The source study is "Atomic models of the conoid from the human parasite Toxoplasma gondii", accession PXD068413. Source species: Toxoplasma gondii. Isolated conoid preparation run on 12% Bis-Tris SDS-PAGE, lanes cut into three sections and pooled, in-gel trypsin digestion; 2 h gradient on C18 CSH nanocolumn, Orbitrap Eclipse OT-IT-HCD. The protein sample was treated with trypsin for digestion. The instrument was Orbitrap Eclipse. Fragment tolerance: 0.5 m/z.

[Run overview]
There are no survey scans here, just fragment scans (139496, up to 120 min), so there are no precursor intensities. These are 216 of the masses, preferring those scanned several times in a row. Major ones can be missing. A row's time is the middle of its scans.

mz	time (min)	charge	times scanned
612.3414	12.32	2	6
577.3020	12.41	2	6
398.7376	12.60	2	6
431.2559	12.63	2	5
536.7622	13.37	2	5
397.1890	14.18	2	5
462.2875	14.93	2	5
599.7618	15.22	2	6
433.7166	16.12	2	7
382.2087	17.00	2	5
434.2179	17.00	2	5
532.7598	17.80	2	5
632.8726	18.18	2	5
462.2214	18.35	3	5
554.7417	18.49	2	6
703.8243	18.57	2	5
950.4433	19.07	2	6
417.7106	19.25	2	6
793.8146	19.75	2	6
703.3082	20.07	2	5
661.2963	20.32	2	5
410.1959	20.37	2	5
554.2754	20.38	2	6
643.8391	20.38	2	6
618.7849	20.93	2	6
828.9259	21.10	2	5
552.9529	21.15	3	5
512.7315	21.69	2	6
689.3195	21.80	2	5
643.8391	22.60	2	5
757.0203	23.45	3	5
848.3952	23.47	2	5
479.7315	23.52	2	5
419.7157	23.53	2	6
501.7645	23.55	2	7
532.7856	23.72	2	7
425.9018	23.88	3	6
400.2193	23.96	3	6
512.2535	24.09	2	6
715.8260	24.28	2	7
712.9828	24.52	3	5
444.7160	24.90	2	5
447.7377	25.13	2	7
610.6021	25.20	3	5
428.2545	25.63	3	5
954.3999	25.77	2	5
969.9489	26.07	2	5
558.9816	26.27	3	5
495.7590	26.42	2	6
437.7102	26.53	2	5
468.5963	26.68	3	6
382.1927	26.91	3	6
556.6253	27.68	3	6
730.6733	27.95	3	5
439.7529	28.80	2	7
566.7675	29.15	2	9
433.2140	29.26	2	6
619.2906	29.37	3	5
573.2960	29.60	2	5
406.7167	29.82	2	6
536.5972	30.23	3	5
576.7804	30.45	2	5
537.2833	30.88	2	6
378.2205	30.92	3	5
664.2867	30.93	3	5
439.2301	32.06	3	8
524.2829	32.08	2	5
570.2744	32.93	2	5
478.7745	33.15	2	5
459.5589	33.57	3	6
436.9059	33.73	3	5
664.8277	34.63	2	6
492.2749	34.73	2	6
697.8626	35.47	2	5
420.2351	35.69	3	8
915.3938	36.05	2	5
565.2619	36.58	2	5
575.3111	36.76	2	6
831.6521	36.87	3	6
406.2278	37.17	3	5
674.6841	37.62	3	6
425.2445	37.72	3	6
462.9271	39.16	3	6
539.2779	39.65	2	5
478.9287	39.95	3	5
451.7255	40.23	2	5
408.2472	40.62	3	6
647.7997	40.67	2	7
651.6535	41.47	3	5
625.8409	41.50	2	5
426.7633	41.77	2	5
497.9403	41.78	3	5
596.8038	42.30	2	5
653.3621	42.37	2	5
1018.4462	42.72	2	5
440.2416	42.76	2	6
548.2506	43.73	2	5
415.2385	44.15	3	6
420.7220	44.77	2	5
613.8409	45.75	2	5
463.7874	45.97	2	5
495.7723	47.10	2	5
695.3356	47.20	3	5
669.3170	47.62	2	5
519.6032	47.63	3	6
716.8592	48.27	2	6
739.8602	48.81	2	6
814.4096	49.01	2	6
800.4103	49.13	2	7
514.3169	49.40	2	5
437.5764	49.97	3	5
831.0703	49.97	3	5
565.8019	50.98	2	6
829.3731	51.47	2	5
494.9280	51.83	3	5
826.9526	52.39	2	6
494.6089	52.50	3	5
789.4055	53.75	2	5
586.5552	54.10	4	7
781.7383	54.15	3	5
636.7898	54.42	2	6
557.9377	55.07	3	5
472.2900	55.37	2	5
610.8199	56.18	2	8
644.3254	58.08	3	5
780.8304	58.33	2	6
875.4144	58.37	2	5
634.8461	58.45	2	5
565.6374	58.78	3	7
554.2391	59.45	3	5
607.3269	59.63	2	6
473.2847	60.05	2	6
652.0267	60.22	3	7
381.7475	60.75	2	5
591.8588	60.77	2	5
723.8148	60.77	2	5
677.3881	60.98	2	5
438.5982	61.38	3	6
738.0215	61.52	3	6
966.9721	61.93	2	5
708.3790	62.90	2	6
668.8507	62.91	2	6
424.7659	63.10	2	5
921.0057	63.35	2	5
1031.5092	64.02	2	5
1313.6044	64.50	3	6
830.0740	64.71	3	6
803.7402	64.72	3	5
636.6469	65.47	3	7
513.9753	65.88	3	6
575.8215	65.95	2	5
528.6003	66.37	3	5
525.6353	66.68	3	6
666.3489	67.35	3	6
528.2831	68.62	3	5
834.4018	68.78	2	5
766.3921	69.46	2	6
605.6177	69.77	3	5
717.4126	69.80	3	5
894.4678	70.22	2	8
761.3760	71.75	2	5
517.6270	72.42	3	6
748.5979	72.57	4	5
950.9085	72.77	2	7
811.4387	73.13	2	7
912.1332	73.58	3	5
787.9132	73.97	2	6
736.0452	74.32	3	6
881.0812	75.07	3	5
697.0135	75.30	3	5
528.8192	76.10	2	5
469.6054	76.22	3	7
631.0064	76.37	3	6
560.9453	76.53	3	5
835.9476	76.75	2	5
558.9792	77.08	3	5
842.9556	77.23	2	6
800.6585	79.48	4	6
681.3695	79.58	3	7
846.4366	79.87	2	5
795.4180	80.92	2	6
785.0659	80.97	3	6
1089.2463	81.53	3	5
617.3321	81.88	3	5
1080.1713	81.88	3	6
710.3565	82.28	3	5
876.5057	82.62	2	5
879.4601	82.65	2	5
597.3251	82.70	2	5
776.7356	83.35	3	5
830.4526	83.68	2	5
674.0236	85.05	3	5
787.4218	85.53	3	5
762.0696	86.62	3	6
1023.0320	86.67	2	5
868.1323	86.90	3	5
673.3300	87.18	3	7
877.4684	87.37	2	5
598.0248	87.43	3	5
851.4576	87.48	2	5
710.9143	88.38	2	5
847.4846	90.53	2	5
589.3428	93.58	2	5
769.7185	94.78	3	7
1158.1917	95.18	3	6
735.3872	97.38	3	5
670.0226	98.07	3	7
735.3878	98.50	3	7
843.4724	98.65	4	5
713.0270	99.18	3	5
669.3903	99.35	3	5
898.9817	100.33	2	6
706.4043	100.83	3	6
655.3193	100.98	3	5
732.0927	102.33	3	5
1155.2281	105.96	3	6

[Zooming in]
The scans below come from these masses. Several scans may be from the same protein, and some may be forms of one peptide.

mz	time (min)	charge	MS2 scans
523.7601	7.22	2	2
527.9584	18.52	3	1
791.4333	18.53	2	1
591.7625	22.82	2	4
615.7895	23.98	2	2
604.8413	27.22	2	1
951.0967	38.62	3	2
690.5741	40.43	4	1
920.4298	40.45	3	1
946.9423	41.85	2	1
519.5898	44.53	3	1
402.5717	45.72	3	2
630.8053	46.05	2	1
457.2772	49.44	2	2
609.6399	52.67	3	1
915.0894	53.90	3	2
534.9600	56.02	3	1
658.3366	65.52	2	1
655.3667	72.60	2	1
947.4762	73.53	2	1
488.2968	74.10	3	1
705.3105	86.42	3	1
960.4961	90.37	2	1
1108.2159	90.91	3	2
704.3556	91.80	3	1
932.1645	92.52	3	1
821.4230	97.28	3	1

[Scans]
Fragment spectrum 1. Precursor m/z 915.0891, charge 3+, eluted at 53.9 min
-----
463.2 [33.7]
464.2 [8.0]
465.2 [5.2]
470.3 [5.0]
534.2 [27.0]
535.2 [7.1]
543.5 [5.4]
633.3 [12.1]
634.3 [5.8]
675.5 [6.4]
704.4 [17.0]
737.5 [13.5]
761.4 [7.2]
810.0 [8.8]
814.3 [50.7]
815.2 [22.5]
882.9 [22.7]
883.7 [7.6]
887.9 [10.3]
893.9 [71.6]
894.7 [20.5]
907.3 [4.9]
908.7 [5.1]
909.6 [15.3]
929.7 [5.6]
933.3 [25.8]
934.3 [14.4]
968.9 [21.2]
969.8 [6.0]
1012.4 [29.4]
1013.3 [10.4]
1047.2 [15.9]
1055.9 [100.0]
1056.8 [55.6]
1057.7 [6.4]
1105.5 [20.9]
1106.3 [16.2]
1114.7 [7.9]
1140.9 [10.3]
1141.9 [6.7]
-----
Peaks accounted for:
| m/z | ion |
|---|---|
| 761.4 | y7+ |
| 929.7 | y9+ |
| 543.5 | y10++ |
| 814.3 | y15++ |
| 882.9 | y16++ |
| 933.3 | y17++ |
| 968.9 | y18++ |
| 1012.4 | y19++ |
| 1055.9 | y20++ |
| 1105.5 | y21++ |
| 1140.9 | y22++ |
Matches:
1. C[+57.0215]GDMAVSSATHPESIDRPAVAETVSR (90%)
From: Immune mapped protein 2 N-terminal domain-containing protein (TGME49_276930, A0A125YPT5)

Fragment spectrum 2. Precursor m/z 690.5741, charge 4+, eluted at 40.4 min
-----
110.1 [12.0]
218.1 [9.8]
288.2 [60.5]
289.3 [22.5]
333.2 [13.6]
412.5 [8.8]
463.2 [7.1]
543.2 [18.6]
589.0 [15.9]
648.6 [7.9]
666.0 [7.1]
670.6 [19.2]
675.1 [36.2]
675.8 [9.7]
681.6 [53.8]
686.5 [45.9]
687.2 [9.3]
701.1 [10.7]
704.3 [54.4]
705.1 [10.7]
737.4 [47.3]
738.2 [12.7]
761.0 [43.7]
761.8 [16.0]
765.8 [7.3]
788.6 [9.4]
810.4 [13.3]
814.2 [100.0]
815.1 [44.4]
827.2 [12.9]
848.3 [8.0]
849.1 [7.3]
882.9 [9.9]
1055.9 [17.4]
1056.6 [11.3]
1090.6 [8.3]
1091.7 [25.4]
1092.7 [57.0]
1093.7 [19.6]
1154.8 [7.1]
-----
Relative to scan 1, the neutral mass is about 16.02 Da heavier. Shared peaks include that scan's y15++, y16++ and y20++.
Peaks accounted for:
| m/z | ion |
|---|---|
| 701.1 | y13++ |
| 765.8 | y14++ |
| 814.2 | y15++ |
| 882.9 | y16++ |
| 589.0 | y16+++ |
| 675.1 | y19+++ |
| 1055.9 | y20++ |
| 704.3 | y20+++ |
| 761.0 | y22+++ |
| 848.3 | y24+++ |
| 218.1 | b2+ |
| 333.2 | b3+ |
| 737.4 | b7+ |
| 648.6 | y12-H2O++ |
| 463.2 | b4-NH3+ |
| 686.5 | p-H2O++++ |
| 110.1 | Imm-H |
Matches:
1. C[+57.0215]GDM[+15.9949]AVSSATHPESIDRPAVAETVSR (90%)
From: Immune mapped protein 2 N-terminal domain-containing protein (TGME49_276930, A0A125YPT5)

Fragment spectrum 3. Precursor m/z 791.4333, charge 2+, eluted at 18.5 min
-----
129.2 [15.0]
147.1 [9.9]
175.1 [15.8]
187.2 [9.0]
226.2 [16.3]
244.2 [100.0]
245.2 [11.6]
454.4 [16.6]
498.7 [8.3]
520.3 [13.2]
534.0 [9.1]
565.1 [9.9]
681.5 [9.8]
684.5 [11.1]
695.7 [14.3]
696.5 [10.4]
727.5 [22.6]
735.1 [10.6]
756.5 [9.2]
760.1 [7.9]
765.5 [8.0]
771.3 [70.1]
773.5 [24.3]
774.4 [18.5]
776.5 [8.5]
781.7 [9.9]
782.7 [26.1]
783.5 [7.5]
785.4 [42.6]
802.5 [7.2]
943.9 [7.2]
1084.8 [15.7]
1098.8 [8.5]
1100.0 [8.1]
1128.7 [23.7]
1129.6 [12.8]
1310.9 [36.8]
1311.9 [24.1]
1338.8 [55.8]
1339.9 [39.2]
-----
Peaks accounted for:
| m/z | ion |
|---|---|
| 147.1 | y1+ |
| 244.2 | y2+ |
| 454.4 | y4+ |
| 684.5 | y6+ |
| 781.7 | y7+ |
| 735.1 | y13++ |
| 1128.7 | b10+ |
| 565.1 | b10++ |
| 1338.8 | b12+ |
| 129.2 | y1-H2O+ |
| 226.2 | y2-H2O+ |
| 783.5 | b7-H2O+ |
| 187.2 | a2+ |
| 773.5 | a7+ |
| 782.7 | p-H2O++ |
| 1129.6 | b10+ isotope |
| 1339.9 | b12+ isotope |
Matches:
1. LTSSQQRPTEPLPK (90%)
From: Uncharacterized protein (TGRH88_026760, A0A7J6KAH8)

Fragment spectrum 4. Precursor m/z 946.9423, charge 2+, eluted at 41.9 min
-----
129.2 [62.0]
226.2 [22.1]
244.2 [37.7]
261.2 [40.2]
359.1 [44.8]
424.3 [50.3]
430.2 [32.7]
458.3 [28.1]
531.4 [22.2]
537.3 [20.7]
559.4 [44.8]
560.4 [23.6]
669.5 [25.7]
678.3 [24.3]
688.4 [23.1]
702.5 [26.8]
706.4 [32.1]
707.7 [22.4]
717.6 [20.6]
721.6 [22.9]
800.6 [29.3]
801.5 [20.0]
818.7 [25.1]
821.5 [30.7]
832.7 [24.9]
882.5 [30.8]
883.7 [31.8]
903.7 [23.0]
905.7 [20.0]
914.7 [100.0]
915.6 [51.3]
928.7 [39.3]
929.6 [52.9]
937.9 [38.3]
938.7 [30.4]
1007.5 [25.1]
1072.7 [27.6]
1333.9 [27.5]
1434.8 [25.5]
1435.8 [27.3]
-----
Peaks accounted for: no ion series assigned
Matches: unknown

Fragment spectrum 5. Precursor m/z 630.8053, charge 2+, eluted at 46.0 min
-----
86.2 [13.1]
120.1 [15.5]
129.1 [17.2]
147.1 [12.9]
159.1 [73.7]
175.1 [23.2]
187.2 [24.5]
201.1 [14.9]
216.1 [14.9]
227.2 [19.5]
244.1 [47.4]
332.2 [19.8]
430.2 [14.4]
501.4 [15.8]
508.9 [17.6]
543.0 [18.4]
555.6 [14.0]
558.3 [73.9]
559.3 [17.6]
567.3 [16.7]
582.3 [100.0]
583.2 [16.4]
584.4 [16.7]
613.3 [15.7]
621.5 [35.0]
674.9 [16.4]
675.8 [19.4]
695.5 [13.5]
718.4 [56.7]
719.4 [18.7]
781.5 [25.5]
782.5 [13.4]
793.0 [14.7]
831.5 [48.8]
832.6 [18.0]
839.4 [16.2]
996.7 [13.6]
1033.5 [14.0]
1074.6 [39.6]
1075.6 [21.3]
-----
Peaks accounted for:
| m/z | ion |
|---|---|
| 147.1 | y1+ |
| 332.2 | y3+ |
| 558.3 | y5+ |
| 718.4 | y6+ |
| 831.5 | y7+ |
| 1074.6 | y9+ |
| 187.2 | b2+ |
| 244.1 | b3+ |
| 430.2 | b4+ |
| 216.1 | a3+ |
| 621.5 | p-H2O++ |
| 86.2 | Imm-L/I |
| 559.3 | y5+ isotope |
| 719.4 | y6+ isotope |
| 832.6 | y7+ isotope |
| 1075.6 | y9+ isotope |
Matches:
1. SVGWLC[+57.0215]PEGQK (99%)
From: Uncharacterized protein (TGRH88_026760, A0A7J6KAH8)

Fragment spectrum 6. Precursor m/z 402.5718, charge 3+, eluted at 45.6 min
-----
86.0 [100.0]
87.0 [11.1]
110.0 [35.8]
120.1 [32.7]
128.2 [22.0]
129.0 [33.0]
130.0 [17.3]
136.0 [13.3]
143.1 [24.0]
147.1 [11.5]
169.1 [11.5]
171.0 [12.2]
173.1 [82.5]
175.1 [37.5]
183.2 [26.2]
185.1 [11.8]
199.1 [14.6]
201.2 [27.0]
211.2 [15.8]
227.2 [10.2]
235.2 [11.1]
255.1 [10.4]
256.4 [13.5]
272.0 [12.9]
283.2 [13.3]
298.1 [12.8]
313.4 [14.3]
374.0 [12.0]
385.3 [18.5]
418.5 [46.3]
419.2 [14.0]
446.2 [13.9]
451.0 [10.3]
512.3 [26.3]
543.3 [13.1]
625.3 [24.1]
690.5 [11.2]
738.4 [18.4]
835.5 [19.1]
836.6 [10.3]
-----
Peaks accounted for:
| m/z | ion |
|---|---|
| 175.1 | y1+ |
| 512.3 | y4+ |
| 625.3 | y5+ |
| 313.4 | y5++ |
| 738.4 | y6+ |
| 835.5 | y7+ |
| 418.5 | y7++ |
| 201.2 | b2+ |
| 183.2 | b2-H2O+ |
| 173.1 | a2+ |
| 86.0 | Imm-L/I |
| 110.0 | Imm-H |
| 836.6 | y7+ isotope |
Matches:
1. SLVAPLLHAER (99%)
From: Putative amino acid transporter AAT1 (AAT1, S8G5X3)

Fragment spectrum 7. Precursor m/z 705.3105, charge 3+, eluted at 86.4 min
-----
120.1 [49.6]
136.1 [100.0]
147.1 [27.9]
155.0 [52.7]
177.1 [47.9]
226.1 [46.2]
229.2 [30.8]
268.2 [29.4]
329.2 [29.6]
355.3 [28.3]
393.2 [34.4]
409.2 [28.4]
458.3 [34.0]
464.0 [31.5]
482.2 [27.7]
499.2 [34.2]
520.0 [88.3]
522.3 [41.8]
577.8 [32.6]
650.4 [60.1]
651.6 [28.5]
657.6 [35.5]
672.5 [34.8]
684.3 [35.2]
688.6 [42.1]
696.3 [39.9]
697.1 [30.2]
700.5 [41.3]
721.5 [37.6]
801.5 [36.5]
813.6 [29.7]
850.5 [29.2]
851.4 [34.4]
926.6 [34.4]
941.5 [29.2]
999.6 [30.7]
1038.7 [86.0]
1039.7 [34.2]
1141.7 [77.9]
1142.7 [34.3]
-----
Peaks accounted for:
| m/z | ion |
|---|---|
| 393.2 | y3+ |
| 522.3 | y4+ |
| 650.4 | y5+ |
| 721.5 | y6+ |
| 520.0 | y9++ |
| 409.2 | b4+ |
| 688.6 | b12-H2O++ |
| 120.1 | Imm-F |
| 136.1 | Imm-Y |
Matches:
1. GFGFVEFYEESTAQEAM[+15.9949]R (90%)
From: RNA recognition motif-containing protein (TGME49_270640, S8F4M6)

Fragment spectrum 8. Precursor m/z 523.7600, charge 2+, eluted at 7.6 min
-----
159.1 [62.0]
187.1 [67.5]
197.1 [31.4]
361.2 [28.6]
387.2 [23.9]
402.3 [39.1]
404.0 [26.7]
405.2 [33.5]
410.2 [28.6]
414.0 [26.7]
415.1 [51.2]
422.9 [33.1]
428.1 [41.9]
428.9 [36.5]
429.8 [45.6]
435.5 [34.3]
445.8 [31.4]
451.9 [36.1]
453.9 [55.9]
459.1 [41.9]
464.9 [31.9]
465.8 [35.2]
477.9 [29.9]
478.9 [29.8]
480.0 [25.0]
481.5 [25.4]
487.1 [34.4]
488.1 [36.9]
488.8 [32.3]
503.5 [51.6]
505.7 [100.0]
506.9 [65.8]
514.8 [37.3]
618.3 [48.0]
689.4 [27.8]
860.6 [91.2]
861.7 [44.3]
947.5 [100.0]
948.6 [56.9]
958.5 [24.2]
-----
Peaks accounted for:
| m/z | ion |
|---|---|
| 404.0 | y4+ |
| 503.5 | y5+ |
| 618.3 | y6+ |
| 689.4 | y7+ |
| 402.3 | y8++ |
| 860.6 | y9+ |
| 947.5 | y10+ |
| 187.1 | b2+ |
| 387.2 | y4-NH3+ |
| 159.1 | a2+ |
| 514.8 | p-H2O++ |
| 861.7 | y9+ isotope |
| 948.6 | y10+ isotope |
Matches:
1. VSGNADVEAGK (99%)
From: Uncharacterized protein (TGRH88_026760, A0A7J6KAH8)

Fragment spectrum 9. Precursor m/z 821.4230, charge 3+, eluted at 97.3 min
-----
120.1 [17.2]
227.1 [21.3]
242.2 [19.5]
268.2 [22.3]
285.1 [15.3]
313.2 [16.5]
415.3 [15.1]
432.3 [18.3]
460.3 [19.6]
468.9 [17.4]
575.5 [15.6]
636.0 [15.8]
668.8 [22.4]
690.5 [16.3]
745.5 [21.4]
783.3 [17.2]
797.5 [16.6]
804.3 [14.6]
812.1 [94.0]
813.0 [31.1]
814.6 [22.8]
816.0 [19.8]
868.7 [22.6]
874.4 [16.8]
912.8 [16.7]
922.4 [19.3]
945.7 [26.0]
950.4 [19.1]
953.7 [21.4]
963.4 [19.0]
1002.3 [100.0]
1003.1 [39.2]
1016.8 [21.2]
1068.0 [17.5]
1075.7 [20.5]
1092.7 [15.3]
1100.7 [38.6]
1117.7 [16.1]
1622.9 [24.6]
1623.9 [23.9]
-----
Peaks accounted for:
| m/z | ion |
|---|---|
| 963.4 | y7+ |
| 1622.9 | y13+ |
| 812.1 | y13++ |
| 868.7 | y14++ |
| 953.7 | y16++ |
| 1002.3 | y17++ |
| 1075.7 | y18++ |
| 242.2 | b3+ |
| 313.2 | b4+ |
| 460.3 | b5+ |
| 1092.7 | y8-H2O+ |
| 432.3 | a5+ |
| 120.1 | Imm-F |
| 1623.9 | y13+ isotope |
Matches:
1. LAGAFPGILPFGPNFDKEEWTR (90%)
From: NF-kappa-B-activating protein C-terminal domain-containing protein (TGME49_288350, S8EWP5)

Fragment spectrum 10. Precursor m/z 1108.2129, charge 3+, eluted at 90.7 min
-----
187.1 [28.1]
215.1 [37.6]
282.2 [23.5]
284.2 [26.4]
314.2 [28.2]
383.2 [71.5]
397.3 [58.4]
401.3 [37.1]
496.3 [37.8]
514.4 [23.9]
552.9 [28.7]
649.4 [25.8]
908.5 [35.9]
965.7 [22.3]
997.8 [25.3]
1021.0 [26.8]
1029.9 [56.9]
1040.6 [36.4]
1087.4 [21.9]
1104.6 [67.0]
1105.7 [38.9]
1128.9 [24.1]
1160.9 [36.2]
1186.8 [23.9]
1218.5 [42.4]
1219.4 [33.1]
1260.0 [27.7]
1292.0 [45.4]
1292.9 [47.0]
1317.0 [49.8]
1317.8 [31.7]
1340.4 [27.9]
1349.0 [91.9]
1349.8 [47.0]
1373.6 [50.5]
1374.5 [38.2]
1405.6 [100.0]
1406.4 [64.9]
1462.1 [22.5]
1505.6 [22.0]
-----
Peaks accounted for:
| m/z | ion |
|---|---|
| 649.4 | y5+ |
| 908.5 | y8+ |
| 1104.6 | y10+ |
| 552.9 | y10++ |
| 1292.9 | y12+ |
| 965.7 | y18++ |
| 1029.9 | y19++ |
| 1087.4 | y20++ |
| 1160.9 | y21++ |
| 1218.5 | y22++ |
| 1292.0 | y23++ |
| 1349.0 | y24++ |
| 1405.6 | y25++ |
| 1462.1 | y26++ |
| 1505.6 | y27++ |
| 215.1 | b2+ |
| 314.2 | b3+ |
| 401.3 | b4+ |
| 514.4 | b5+ |
| 496.3 | b5-H2O+ |
| 187.1 | a2+ |
| 1021.0 | y19-H2O++ or y19-NH3++ |
| 1105.7 | y10+ isotope |
Matches:
1. VDVSILNFDFDQRPSPSLSTPVSGDM[+15.9949]NQLK (99%)
From: Uncharacterized protein (TGRH88_026760, A0A7J6KAH8)

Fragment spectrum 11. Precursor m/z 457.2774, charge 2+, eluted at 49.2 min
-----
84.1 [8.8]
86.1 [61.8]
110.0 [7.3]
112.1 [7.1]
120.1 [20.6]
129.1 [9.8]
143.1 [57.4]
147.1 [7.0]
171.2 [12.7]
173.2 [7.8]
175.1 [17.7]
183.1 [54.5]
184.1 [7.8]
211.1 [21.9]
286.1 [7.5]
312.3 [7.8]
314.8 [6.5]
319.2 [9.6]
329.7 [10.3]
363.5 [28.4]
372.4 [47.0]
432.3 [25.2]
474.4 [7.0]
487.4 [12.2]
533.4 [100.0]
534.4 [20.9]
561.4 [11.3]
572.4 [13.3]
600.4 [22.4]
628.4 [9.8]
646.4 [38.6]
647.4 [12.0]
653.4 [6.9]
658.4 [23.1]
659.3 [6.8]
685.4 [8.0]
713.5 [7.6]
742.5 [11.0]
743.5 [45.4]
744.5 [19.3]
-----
Peaks accounted for:
| m/z | ion |
|---|---|
| 175.1 | y1+ |
| 319.2 | y3+ |
| 432.3 | y4+ |
| 533.4 | y5+ |
| 646.4 | y6+ |
| 743.5 | y7+ |
| 372.4 | y7++ |
| 171.2 | b2+ |
| 628.4 | y6-H2O+ |
| 314.8 | y6-H2O++ |
| 143.1 | a2+ |
| 86.1 | Imm-L/I |
| 534.4 | y5+ isotope |
| 647.4 | y6+ isotope |
| 744.5 | y7+ isotope |
Matches:
1. GLPLTLSGR (95%)
From: Uncharacterized protein (TGRH88_026760, A0A7J6KAH8)

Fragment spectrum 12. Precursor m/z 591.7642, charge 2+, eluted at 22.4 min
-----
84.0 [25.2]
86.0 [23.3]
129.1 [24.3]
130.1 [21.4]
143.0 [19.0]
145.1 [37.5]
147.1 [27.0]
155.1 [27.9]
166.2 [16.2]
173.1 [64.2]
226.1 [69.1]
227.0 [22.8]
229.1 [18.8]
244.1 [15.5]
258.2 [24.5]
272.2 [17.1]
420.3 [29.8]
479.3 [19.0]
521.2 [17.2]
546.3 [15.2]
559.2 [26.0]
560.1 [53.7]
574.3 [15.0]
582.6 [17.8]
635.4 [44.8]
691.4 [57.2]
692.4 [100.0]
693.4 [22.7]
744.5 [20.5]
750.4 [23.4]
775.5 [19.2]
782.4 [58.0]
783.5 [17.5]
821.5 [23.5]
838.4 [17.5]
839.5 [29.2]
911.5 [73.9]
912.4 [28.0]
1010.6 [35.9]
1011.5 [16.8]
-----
Peaks accounted for:
| m/z | ion |
|---|---|
| 521.2 | y4+ |
| 635.4 | y5+ |
| 782.4 | y6+ |
| 911.5 | y7+ |
| 1010.6 | y8+ |
| 173.1 | b2+ |
| 272.2 | b3+ |
| 155.1 | b2-H2O+ |
| 145.1 | a2+ |
| 244.1 | a3+ |
| 783.5 | y6+ isotope |
| 912.4 | y7+ isotope |
| 1011.5 | y8+ isotope |
Matches:
1. TAVEFNGEC[+57.0215]R (99%)
From: Immune mapped protein 2 N-terminal domain-containing protein (TGME49_276930, A0A125YPT5)

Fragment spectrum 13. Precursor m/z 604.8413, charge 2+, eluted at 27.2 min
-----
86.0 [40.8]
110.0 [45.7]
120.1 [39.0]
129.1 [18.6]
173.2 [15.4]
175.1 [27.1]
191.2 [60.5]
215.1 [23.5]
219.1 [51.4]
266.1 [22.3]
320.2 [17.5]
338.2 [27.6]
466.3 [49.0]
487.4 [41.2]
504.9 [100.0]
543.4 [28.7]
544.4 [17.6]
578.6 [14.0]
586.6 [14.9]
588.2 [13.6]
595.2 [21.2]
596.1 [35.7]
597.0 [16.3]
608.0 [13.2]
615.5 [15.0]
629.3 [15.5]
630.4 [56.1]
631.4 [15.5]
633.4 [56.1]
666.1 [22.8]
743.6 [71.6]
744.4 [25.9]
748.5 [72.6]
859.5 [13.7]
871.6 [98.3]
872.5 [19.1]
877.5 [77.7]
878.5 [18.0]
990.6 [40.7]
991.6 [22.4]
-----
Peaks accounted for:
| m/z | ion |
|---|---|
| 175.1 | y1+ |
| 543.4 | y5+ |
| 630.4 | y6+ |
| 743.6 | y7+ |
| 871.6 | y8+ |
| 504.9 | y9++ |
| 338.2 | b3+ |
| 466.3 | b4+ |
| 320.2 | b3-H2O+ |
| 173.2 | a2+ |
| 596.1 | p-H2O++ |
| 86.0 | Imm-L/I |
| 110.0 | Imm-H |
| 631.4 | y6+ isotope |
| 744.4 | y7+ isotope |
| 872.5 | y8+ isotope |
Matches:
1. SLHQLSPSALR (99%)
From: Uncharacterized protein (TGRH88_026760, A0A7J6KAH8)

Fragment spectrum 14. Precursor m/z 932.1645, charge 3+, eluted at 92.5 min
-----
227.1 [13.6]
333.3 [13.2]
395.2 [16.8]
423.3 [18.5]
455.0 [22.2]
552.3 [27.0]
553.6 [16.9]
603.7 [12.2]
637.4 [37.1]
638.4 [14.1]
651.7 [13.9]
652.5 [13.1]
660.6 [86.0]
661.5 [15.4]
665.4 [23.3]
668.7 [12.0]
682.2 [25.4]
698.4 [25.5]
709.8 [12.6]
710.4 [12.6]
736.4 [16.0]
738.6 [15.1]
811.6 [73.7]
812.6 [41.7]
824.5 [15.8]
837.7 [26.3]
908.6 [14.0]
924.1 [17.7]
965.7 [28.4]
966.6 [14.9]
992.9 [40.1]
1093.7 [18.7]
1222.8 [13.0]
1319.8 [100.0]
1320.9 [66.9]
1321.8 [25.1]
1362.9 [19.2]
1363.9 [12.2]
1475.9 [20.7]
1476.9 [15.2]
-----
Peaks accounted for:
| m/z | ion |
|---|---|
| 637.4 | y5+ |
| 736.4 | y6+ |
| 837.7 | y7+ |
| 965.7 | y8+ |
| 1093.7 | y9+ |
| 1222.8 | y10+ |
| 1319.8 | y11+ |
| 660.6 | y11++ |
| 992.9 | y17++ |
| 698.4 | b6+ |
| 811.6 | b7+ |
| 908.6 | b8+ |
| 455.0 | b8++ |
| 1362.9 | b12+ |
| 682.2 | b12++ |
| 1475.9 | b13+ |
| 738.6 | b13++ |
| 638.4 | y5+ isotope |
| 812.6 | b7+ isotope |
| 966.6 | y8+ isotope |
| 1320.9 | y11+ isotope |
| 1363.9 | b12+ isotope |
| 1476.9 | b13+ isotope |
Matches:
1. IFHSVNLPPLDELPEQQTVSYVLR (90%)
From: Uncharacterized protein (TGRH88_026760, A0A7J6KAH8)

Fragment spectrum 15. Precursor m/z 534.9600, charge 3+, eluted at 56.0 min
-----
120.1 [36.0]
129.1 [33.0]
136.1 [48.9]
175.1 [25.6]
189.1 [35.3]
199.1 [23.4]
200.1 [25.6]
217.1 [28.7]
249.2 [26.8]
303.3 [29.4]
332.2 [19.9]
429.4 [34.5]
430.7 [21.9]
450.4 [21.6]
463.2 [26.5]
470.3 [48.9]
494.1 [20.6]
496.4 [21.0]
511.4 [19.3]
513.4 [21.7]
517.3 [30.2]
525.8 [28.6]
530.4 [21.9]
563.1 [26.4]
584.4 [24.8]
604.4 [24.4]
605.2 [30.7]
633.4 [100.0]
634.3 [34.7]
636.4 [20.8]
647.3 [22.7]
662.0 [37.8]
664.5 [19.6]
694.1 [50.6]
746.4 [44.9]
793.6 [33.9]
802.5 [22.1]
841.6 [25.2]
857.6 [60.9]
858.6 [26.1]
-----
Peaks accounted for:
| m/z | ion |
|---|---|
| 647.3 | y5+ |
| 857.6 | y7+ |
| 429.4 | y7++ |
| 470.3 | b4+ |
| 633.4 | b5+ |
| 746.4 | b6+ |
| 605.2 | b10++ |
| 129.1 | y1-H2O+ or b2++ |
| 120.1 | Imm-F |
| 136.1 | Imm-Y |
| 634.3 | b5+ isotope |
| 858.6 | y7+ isotope |
Matches:
1. VRDVYLPLDHFTK (99%)
From: RNA recognition motif-containing protein (TGME49_270640, S8F4M6)

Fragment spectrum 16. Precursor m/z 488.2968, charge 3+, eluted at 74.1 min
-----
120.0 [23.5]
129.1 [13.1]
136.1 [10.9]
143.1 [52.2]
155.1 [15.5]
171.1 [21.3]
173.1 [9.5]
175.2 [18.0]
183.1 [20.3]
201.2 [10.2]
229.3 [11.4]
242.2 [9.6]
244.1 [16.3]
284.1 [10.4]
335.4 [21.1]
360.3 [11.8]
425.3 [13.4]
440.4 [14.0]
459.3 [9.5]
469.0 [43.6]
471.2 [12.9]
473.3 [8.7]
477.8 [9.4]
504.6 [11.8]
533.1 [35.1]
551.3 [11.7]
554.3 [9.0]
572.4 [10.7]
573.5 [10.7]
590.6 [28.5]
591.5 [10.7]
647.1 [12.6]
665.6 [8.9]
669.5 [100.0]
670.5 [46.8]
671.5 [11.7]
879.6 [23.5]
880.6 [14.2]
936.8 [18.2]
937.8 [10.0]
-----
Peaks accounted for:
| m/z | ion |
|---|---|
| 175.2 | y1+ |
| 360.3 | y3+ |
| 459.3 | y4+ |
| 572.4 | y5+ |
| 669.5 | y6+ |
| 335.4 | y6++ |
| 879.6 | y8+ |
| 440.4 | y8++ |
| 936.8 | y9+ |
| 469.0 | y9++ |
| 504.6 | y10++ |
| 533.1 | y11++ |
| 590.6 | y12++ |
| 647.1 | y13++ |
| 171.1 | b2+ |
| 284.1 | b3+ |
| 143.1 | a2+ |
| 670.5 | y6+ isotope |
| 880.6 | y8+ isotope |
| 937.8 | y9+ isotope |
Matches:
1. GLLDGAGPLPLVGKR (99%)
From: Alanine--tRNA ligase (TGME49_219540, S8EMZ1)

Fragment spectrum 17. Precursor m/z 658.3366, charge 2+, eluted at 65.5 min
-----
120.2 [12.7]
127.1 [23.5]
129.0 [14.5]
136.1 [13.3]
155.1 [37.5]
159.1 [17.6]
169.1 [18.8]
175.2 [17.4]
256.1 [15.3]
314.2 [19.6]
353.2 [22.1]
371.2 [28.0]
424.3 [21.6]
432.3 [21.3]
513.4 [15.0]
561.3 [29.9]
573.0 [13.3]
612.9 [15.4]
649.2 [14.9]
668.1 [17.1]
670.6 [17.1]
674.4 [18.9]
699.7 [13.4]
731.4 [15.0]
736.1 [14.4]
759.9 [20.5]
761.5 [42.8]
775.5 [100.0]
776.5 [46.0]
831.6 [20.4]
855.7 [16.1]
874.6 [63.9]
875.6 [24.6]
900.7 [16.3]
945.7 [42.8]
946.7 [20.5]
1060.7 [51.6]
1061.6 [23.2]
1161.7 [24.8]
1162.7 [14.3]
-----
Peaks accounted for:
| m/z | ion |
|---|---|
| 175.2 | y1+ |
| 432.3 | y3+ |
| 561.3 | y4+ |
| 674.4 | y5+ |
| 775.5 | y6+ |
| 874.6 | y7+ |
| 945.7 | y8+ |
| 1060.7 | y9+ |
| 1161.7 | y10+ |
| 155.1 | b2+ |
| 256.1 | b3+ |
| 371.2 | b4+ |
| 353.2 | b4-H2O+ |
| 424.3 | b5-H2O+ |
| 127.1 | a2+ |
| 513.4 | a6+ |
| 649.2 | p-H2O++ |
| 159.1 | Imm-W |
| 776.5 | y6+ isotope |
| 875.6 | y7+ isotope |
| 946.7 | y8+ isotope |
| 1061.6 | y9+ isotope |
| 1162.7 | y10+ isotope |
Matches:
1. GPTDAVTLEWAR (99%)
From: Uncharacterized protein (TGRH88_026760, A0A7J6KAH8)

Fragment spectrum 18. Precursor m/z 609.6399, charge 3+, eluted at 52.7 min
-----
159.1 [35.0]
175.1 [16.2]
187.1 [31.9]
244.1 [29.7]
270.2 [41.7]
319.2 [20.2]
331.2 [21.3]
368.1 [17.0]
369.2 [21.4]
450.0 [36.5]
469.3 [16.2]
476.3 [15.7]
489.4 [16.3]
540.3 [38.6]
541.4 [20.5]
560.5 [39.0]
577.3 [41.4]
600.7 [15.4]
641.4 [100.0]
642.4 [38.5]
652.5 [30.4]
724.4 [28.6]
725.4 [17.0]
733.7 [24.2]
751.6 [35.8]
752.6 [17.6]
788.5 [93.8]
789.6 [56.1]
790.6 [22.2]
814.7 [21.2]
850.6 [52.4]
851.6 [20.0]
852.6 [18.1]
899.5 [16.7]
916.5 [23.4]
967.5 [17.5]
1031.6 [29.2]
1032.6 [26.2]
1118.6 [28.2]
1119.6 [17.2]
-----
Peaks accounted for:
| m/z | ion |
|---|---|
| 175.1 | y1+ |
| 489.4 | y4+ |
| 814.7 | y7+ |
| 476.3 | y8++ |
| 733.7 | y13++ |
| 724.4 | y13-H2O++ |
Matches:
1. TM[+15.9949]IDGNEVHVIIAQDR (90%)
From: RNA recognition motif-containing protein (TGME49_270640, S8F4M6)

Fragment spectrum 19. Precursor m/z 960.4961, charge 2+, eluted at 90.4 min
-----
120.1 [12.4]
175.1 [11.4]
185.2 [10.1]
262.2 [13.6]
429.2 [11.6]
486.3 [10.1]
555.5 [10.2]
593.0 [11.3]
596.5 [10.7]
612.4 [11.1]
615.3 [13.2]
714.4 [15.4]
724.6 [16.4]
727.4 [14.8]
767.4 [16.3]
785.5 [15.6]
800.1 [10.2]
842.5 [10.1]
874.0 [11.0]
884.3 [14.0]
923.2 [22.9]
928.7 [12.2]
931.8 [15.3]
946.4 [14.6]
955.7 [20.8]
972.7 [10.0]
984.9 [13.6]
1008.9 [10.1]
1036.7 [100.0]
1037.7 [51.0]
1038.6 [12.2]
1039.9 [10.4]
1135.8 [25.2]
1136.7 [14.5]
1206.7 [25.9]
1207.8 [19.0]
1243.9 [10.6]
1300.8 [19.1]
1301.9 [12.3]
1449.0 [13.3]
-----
Peaks accounted for:
| m/z | ion |
|---|---|
| 175.1 | y1+ |
| 727.4 | y5+ |
| 1036.7 | y8+ |
| 1135.8 | y9+ |
| 1206.7 | y10+ |
| 1449.0 | y13+ |
| 714.4 | b8+ |
| 785.5 | b9+ |
| 767.4 | b9-H2O+ |
| 120.1 | Imm-F |
| 1037.7 | y8+ isotope |
| 1136.7 | y9+ isotope |
| 1207.8 | y10+ isotope |
Matches:
1. VADADGGQAVPLVYFELR (90%)
From: Uncharacterized protein (TGRH88_026760, A0A7J6KAH8)

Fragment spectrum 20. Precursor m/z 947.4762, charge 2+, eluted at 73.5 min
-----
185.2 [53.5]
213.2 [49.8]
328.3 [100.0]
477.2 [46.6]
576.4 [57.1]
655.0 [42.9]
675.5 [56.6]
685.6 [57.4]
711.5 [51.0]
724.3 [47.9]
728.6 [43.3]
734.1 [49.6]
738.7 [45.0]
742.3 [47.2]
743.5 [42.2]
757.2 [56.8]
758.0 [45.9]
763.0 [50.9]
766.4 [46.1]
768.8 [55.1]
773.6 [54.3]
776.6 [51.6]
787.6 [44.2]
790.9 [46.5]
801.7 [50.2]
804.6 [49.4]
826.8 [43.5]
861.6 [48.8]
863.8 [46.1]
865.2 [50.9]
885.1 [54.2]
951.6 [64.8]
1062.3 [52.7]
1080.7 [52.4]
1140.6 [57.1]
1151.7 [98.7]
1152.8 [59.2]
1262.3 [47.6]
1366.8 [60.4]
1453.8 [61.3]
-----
Peaks accounted for:
| m/z | ion |
|---|---|
| 477.2 | y4+ |
| 576.4 | y5+ |
| 675.5 | y6+ |
| 804.6 | y7+ |
| 951.6 | y8+ |
| 1080.7 | y9+ |
| 1151.7 | y10+ |
| 1366.8 | y12+ |
| 1453.8 | y13+ |
| 213.2 | b2+ |
| 328.3 | b3+ |
| 185.2 | a2+ |
| 1152.8 | y10+ isotope |
Matches:
1. LVDLSSQAEFEVVDSQK (99%)
From: Alanine--tRNA ligase (TGME49_219540, S8EMZ1)

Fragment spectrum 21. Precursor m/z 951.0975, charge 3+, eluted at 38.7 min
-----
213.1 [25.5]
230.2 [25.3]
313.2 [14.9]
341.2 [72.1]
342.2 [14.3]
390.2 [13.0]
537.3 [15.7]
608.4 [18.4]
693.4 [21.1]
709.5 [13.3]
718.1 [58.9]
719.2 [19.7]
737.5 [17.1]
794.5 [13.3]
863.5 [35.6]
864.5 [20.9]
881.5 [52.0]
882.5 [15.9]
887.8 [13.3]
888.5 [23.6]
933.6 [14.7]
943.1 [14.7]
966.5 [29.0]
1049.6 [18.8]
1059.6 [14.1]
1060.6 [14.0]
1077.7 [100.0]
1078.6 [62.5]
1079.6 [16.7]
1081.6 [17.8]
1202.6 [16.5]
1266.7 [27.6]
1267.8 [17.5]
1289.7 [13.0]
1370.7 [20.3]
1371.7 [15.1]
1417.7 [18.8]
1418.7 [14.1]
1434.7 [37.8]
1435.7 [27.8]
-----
Peaks accounted for:
| m/z | ion |
|---|---|
| 390.2 | y4+ |
| 537.3 | y5+ |
| 693.4 | y7+ |
| 966.5 | y10+ |
| 1081.6 | y11+ |
| 1266.7 | y14+ |
| 1434.7 | y16+ |
| 718.1 | y16++ |
| 887.8 | y19++ |
| 608.4 | b6+ |
| 737.5 | b7+ |
| 794.5 | b8+ |
| 881.5 | b9+ |
| 1077.7 | b11+ |
| 1289.7 | b13+ |
| 1417.7 | b14+ |
| 863.5 | b9-H2O+ |
| 1059.6 | b11-H2O+ |
| 1049.6 | a11+ or y23-NH3++ |
| 864.5 | b9-H2O+ isotope |
| 882.5 | b9+ isotope |
| 1078.6 | b11+ isotope |
| 1267.8 | y14+ isotope |
| 1418.7 | b14+ isotope |
| 1435.7 | y16+ isotope |
Matches:
1. NALAHTEGSPVPDQPAGGADGSEGVM[+15.9949]GADK (90%)
From: Uncharacterized protein (TGRH88_026760, A0A7J6KAH8)

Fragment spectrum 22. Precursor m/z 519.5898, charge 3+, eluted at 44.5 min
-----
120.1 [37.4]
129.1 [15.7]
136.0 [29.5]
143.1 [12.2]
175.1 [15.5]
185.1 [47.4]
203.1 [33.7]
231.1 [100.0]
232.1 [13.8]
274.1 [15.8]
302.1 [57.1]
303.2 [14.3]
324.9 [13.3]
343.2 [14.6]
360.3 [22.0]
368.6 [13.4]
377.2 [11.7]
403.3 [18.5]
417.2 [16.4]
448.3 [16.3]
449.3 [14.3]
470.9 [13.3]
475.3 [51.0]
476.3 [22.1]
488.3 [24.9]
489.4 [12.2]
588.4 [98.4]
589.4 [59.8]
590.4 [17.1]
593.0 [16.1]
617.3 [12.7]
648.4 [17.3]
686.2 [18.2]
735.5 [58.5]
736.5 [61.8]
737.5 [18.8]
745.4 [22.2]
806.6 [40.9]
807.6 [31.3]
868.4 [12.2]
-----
Peaks accounted for:
| m/z | ion |
|---|---|
| 175.1 | y1+ |
| 360.3 | y3+ |
| 488.3 | y4+ |
| 617.3 | y5+ |
| 185.1 | b2+ |
| 648.4 | b6+ |
| 324.9 | b6++ |
| 470.9 | b8++ |
| 343.2 | y3-NH3+ |
| 120.1 | Imm-F |
| 136.0 | Imm-Y |
Matches:
1. ALAMFNYEEKANR (85%)
From: NF-kappa-B-activating protein C-terminal domain-containing protein (TGME49_288350, S8EWP5)

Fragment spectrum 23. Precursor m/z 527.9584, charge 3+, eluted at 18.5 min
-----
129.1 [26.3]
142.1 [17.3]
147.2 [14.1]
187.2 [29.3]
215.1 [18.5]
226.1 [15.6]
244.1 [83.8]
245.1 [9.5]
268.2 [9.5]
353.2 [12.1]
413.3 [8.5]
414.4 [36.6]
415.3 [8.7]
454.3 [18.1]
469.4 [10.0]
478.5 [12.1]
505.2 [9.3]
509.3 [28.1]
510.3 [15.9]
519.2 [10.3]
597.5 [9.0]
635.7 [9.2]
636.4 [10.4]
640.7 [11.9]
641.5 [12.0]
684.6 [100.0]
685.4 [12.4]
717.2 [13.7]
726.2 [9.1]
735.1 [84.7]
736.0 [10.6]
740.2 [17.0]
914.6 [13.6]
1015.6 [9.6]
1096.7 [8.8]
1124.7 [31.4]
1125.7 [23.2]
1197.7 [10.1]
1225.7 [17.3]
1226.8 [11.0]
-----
The same neutral mass as scan 3, in a different charge state and at about the same time. The peaks in common include that scan's y1+, y2+, y4+ and y13++.
Peaks accounted for:
| m/z | ion |
|---|---|
| 147.2 | y1+ |
| 244.1 | y2+ |
| 454.3 | y4+ |
| 469.4 | y8++ |
| 597.5 | y10++ |
| 640.7 | y11++ |
| 735.1 | y13++ |
| 215.1 | b2+ |
| 1225.7 | b11+ |
| 129.1 | y1-H2O+ |
| 226.1 | y2-H2O+ |
| 187.2 | a2+ |
| 684.6 | y12++ or y6+ |
| 1226.8 | b11+ isotope |
Matches:
1. LTSSQQRPTEPLPK (99%)
From: Uncharacterized protein (TGRH88_026760, A0A7J6KAH8)

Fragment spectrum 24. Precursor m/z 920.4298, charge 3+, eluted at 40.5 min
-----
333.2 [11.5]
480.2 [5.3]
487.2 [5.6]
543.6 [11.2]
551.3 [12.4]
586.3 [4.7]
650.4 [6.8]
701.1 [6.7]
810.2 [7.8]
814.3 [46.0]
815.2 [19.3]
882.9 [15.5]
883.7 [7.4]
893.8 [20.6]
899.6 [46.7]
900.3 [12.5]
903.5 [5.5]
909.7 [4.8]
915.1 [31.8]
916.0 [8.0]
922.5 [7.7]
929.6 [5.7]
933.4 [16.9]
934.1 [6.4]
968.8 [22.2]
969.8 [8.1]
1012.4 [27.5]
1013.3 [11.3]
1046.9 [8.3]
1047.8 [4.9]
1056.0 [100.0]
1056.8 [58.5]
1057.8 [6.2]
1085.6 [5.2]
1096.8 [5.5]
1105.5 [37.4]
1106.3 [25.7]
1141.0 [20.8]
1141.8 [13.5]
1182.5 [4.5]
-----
The same neutral mass as scan 2, in a different charge state and at about the same time. Recurring here: that scan's b3+, y13++, y15++, y16++ and y20++.
Peaks accounted for:
| m/z | ion |
|---|---|
| 929.6 | y9+ |
| 1085.6 | y10+ |
| 543.6 | y10++ |
| 701.1 | y13++ |
| 814.3 | y15++ |
| 882.9 | y16++ |
| 933.4 | y17++ |
| 968.8 | y18++ |
| 1012.4 | y19++ |
| 1056.0 | y20++ |
| 1105.5 | y21++ |
| 333.2 | b3+ |
| 480.2 | b4+ |
| 551.3 | b5+ |
| 650.4 | b6+ |
| 1046.9 | y20-H2O++ or y20-NH3++ |
Matches:
1. C[+57.0215]GDM[+15.9949]AVSSATHPESIDRPAVAETVSR (90%)
From: Immune mapped protein 2 N-terminal domain-containing protein (TGME49_276930, A0A125YPT5)

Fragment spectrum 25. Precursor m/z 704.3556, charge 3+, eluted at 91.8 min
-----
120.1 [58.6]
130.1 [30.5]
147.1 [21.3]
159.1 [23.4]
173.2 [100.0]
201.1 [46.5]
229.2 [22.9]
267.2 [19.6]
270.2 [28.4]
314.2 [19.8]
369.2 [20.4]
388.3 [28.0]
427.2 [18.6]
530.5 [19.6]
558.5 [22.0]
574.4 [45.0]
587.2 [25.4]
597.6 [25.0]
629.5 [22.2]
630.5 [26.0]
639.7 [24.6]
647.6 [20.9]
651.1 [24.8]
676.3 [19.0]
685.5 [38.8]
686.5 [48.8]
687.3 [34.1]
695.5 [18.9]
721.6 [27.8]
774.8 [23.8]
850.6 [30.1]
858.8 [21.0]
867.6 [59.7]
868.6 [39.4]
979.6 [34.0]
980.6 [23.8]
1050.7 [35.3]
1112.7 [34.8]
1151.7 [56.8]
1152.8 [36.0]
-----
Peaks accounted for:
| m/z | ion |
|---|---|
| 147.1 | y1+ |
| 388.3 | y4+ |
| 574.4 | y5+ |
| 721.6 | y6+ |
| 850.6 | y7+ |
| 979.6 | y8+ |
| 1050.7 | y9+ |
| 1151.7 | y10+ |
| 201.1 | b2+ |
| 629.5 | b7+ |
| 229.2 | y2-NH3+ |
| 270.2 | b3-H2O+ |
| 369.2 | b4-H2O+ |
| 173.2 | a2+ |
| 120.1 | Imm-F |
| 159.1 | Imm-W |
| 980.6 | y8+ isotope |
| 1152.8 | y10+ isotope |
Matches:
1. SISVAGNM[+15.9949]ALTAEEFWAAVK (99%)
From: Uncharacterized protein (TGRH88_026760, A0A7J6KAH8)

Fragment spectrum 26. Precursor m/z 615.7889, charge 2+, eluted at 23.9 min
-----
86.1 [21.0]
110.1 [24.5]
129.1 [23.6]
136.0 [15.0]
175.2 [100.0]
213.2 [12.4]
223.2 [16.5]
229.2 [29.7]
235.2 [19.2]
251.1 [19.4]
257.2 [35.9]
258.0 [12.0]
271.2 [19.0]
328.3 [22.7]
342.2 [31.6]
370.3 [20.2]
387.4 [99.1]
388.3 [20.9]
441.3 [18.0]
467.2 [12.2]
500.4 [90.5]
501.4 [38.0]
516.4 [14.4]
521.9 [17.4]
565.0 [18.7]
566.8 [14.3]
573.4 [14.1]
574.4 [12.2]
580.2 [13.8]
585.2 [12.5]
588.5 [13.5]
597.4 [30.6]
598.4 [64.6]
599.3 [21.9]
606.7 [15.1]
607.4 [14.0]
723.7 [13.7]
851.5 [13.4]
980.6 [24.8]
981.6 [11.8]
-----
Peaks accounted for: no ion series assigned
Matches: unassigned

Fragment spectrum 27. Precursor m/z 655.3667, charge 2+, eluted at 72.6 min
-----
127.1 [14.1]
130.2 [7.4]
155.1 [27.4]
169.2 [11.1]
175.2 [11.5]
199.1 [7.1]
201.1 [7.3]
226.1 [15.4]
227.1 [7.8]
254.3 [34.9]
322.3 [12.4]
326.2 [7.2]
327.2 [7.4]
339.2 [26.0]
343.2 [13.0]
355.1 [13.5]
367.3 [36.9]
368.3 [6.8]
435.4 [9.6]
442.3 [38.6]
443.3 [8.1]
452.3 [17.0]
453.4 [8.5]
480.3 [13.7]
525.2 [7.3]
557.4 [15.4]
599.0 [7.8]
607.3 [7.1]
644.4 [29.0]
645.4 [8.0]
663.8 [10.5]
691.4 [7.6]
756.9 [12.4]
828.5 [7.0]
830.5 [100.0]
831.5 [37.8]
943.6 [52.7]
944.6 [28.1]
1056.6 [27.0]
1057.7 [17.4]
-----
Peaks accounted for:
| m/z | ion |
|---|---|
| 175.2 | y1+ |
| 343.2 | y3+ |
| 442.3 | y4+ |
| 557.4 | y5+ |
| 644.4 | y6+ |
| 830.5 | y7+ |
| 943.6 | y8+ |
| 1056.6 | y9+ |
| 155.1 | b2+ |
| 254.3 | b3+ |
| 367.3 | b4+ |
| 480.3 | b5+ |
| 326.2 | y3-NH3+ |
| 127.1 | a2+ |
| 226.1 | a3+ |
| 339.2 | a4+ |
| 452.3 | a5+ |
| 368.3 | b4+ isotope |
| 443.3 | y4+ isotope |
| 645.4 | y6+ isotope |
| 831.5 | y7+ isotope |
| 944.6 | y8+ isotope |
| 1057.7 | y9+ isotope |
Matches:
1. GPVLIWSDVPAR (99%)
From: Uncharacterized protein (TGRH88_026760, A0A7J6KAH8)

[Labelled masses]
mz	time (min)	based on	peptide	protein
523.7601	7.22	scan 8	VSGNADVEAGK	Uncharacterized protein (A0A7J6KAH8)
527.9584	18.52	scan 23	LTSSQQRPTEPLPK	Uncharacterized protein (A0A7J6KAH8)
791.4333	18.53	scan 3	LTSSQQRPTEPLPK	Uncharacterized protein (A0A7J6KAH8)
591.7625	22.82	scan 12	TAVEFNGEC[+57.0215]R	Immune mapped protein 2 N-terminal domain-containing protein (A0A125YPT5)
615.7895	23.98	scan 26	not assigned	-
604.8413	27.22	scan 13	SLHQLSPSALR	Uncharacterized protein (A0A7J6KAH8)
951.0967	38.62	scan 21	NALAHTEGSPVPDQPAGGADGSEGVM[+15.9949]GADK	Uncharacterized protein (A0A7J6KAH8)
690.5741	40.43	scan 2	C[+57.0215]GDM[+15.9949]AVSSATHPESIDRPAVAETVSR	Immune mapped protein 2 N-terminal domain-containing protein (A0A125YPT5)
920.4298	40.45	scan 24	C[+57.0215]GDM[+15.9949]AVSSATHPESIDRPAVAETVSR	Immune mapped protein 2 N-terminal domain-containing protein (A0A125YPT5)
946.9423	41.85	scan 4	not assigned	-
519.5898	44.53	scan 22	ALAMFNYEEKANR	NF-kappa-B-activating protein C-terminal domain-containing protein (S8EWP5)
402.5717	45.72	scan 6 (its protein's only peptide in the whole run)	SLVAPLLHAER	AAT1 (rests on one peptide)
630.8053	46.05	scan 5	SVGWLC[+57.0215]PEGQK	Uncharacterized protein (A0A7J6KAH8)
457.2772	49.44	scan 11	GLPLTLSGR	Uncharacterized protein (A0A7J6KAH8)
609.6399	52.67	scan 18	TM[+15.9949]IDGNEVHVIIAQDR	RNA recognition motif-containing protein (S8F4M6)
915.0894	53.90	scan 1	C[+57.0215]GDMAVSSATHPESIDRPAVAETVSR	Immune mapped protein 2 N-terminal domain-containing protein (A0A125YPT5)
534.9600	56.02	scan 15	VRDVYLPLDHFTK	RNA recognition motif-containing protein (S8F4M6)
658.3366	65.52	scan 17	GPTDAVTLEWAR	Uncharacterized protein (A0A7J6KAH8)
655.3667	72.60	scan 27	GPVLIWSDVPAR	Uncharacterized protein (A0A7J6KAH8)
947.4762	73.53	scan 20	LVDLSSQAEFEVVDSQK	Alanine--tRNA ligase (S8EMZ1)
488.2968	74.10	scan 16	GLLDGAGPLPLVGKR	Alanine--tRNA ligase (S8EMZ1)
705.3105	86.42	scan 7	GFGFVEFYEESTAQEAM[+15.9949]R	RNA recognition motif-containing protein (S8F4M6)
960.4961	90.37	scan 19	VADADGGQAVPLVYFELR	Uncharacterized protein (A0A7J6KAH8)
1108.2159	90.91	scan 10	VDVSILNFDFDQRPSPSLSTPVSGDM[+15.9949]NQLK	Uncharacterized protein (A0A7J6KAH8)
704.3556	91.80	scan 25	SISVAGNM[+15.9949]ALTAEEFWAAVK	Uncharacterized protein (A0A7J6KAH8)
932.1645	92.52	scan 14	IFHSVNLPPLDELPEQQTVSYVLR	Uncharacterized protein (A0A7J6KAH8)
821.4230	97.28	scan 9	LAGAFPGILPFGPNFDKEEWTR	NF-kappa-B-activating protein C-terminal domain-containing protein (S8EWP5)

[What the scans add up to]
- Scans 1, 2, 12 and 24: 2 peptides of Immune mapped protein 2 N-terminal domain-containing protein (TGME49_276930, A0A125YPT5). These scans cover residues 17-42 and 115-124 of its 196 residues.
- Scans 3, 5, 8, 10, 11, 13, 14, 17, 19, 21, 23, 25 and 27: 12 peptides of Uncharacterized protein (TGRH88_026760, A0A7J6KAH8). These scans cover residues 1715-1734, 1740-1778, 1814-1868, 1912-1947, 1965-1975, 2162-2172 and 2226-2255 of its 2333 residues.
- Scans 7, 15 and 18: 3 peptides of RNA recognition motif-containing protein (TGME49_270640, S8F4M6). These scans cover residues 31-43, 47-64 and 69-84 of its 208 residues.
- Scans 9 and 22: 2 peptides of NF-kappa-B-activating protein C-terminal domain-containing protein (TGME49_288350, S8EWP5). These scans cover residues 513-534 and 1024-1036 of its 1068 residues.
- Scans 16 and 20: 2 peptides of Alanine--tRNA ligase (TGME49_219540, S8EMZ1). These scans cover residues 829-845 and 1114-1128 of its 1280 residues.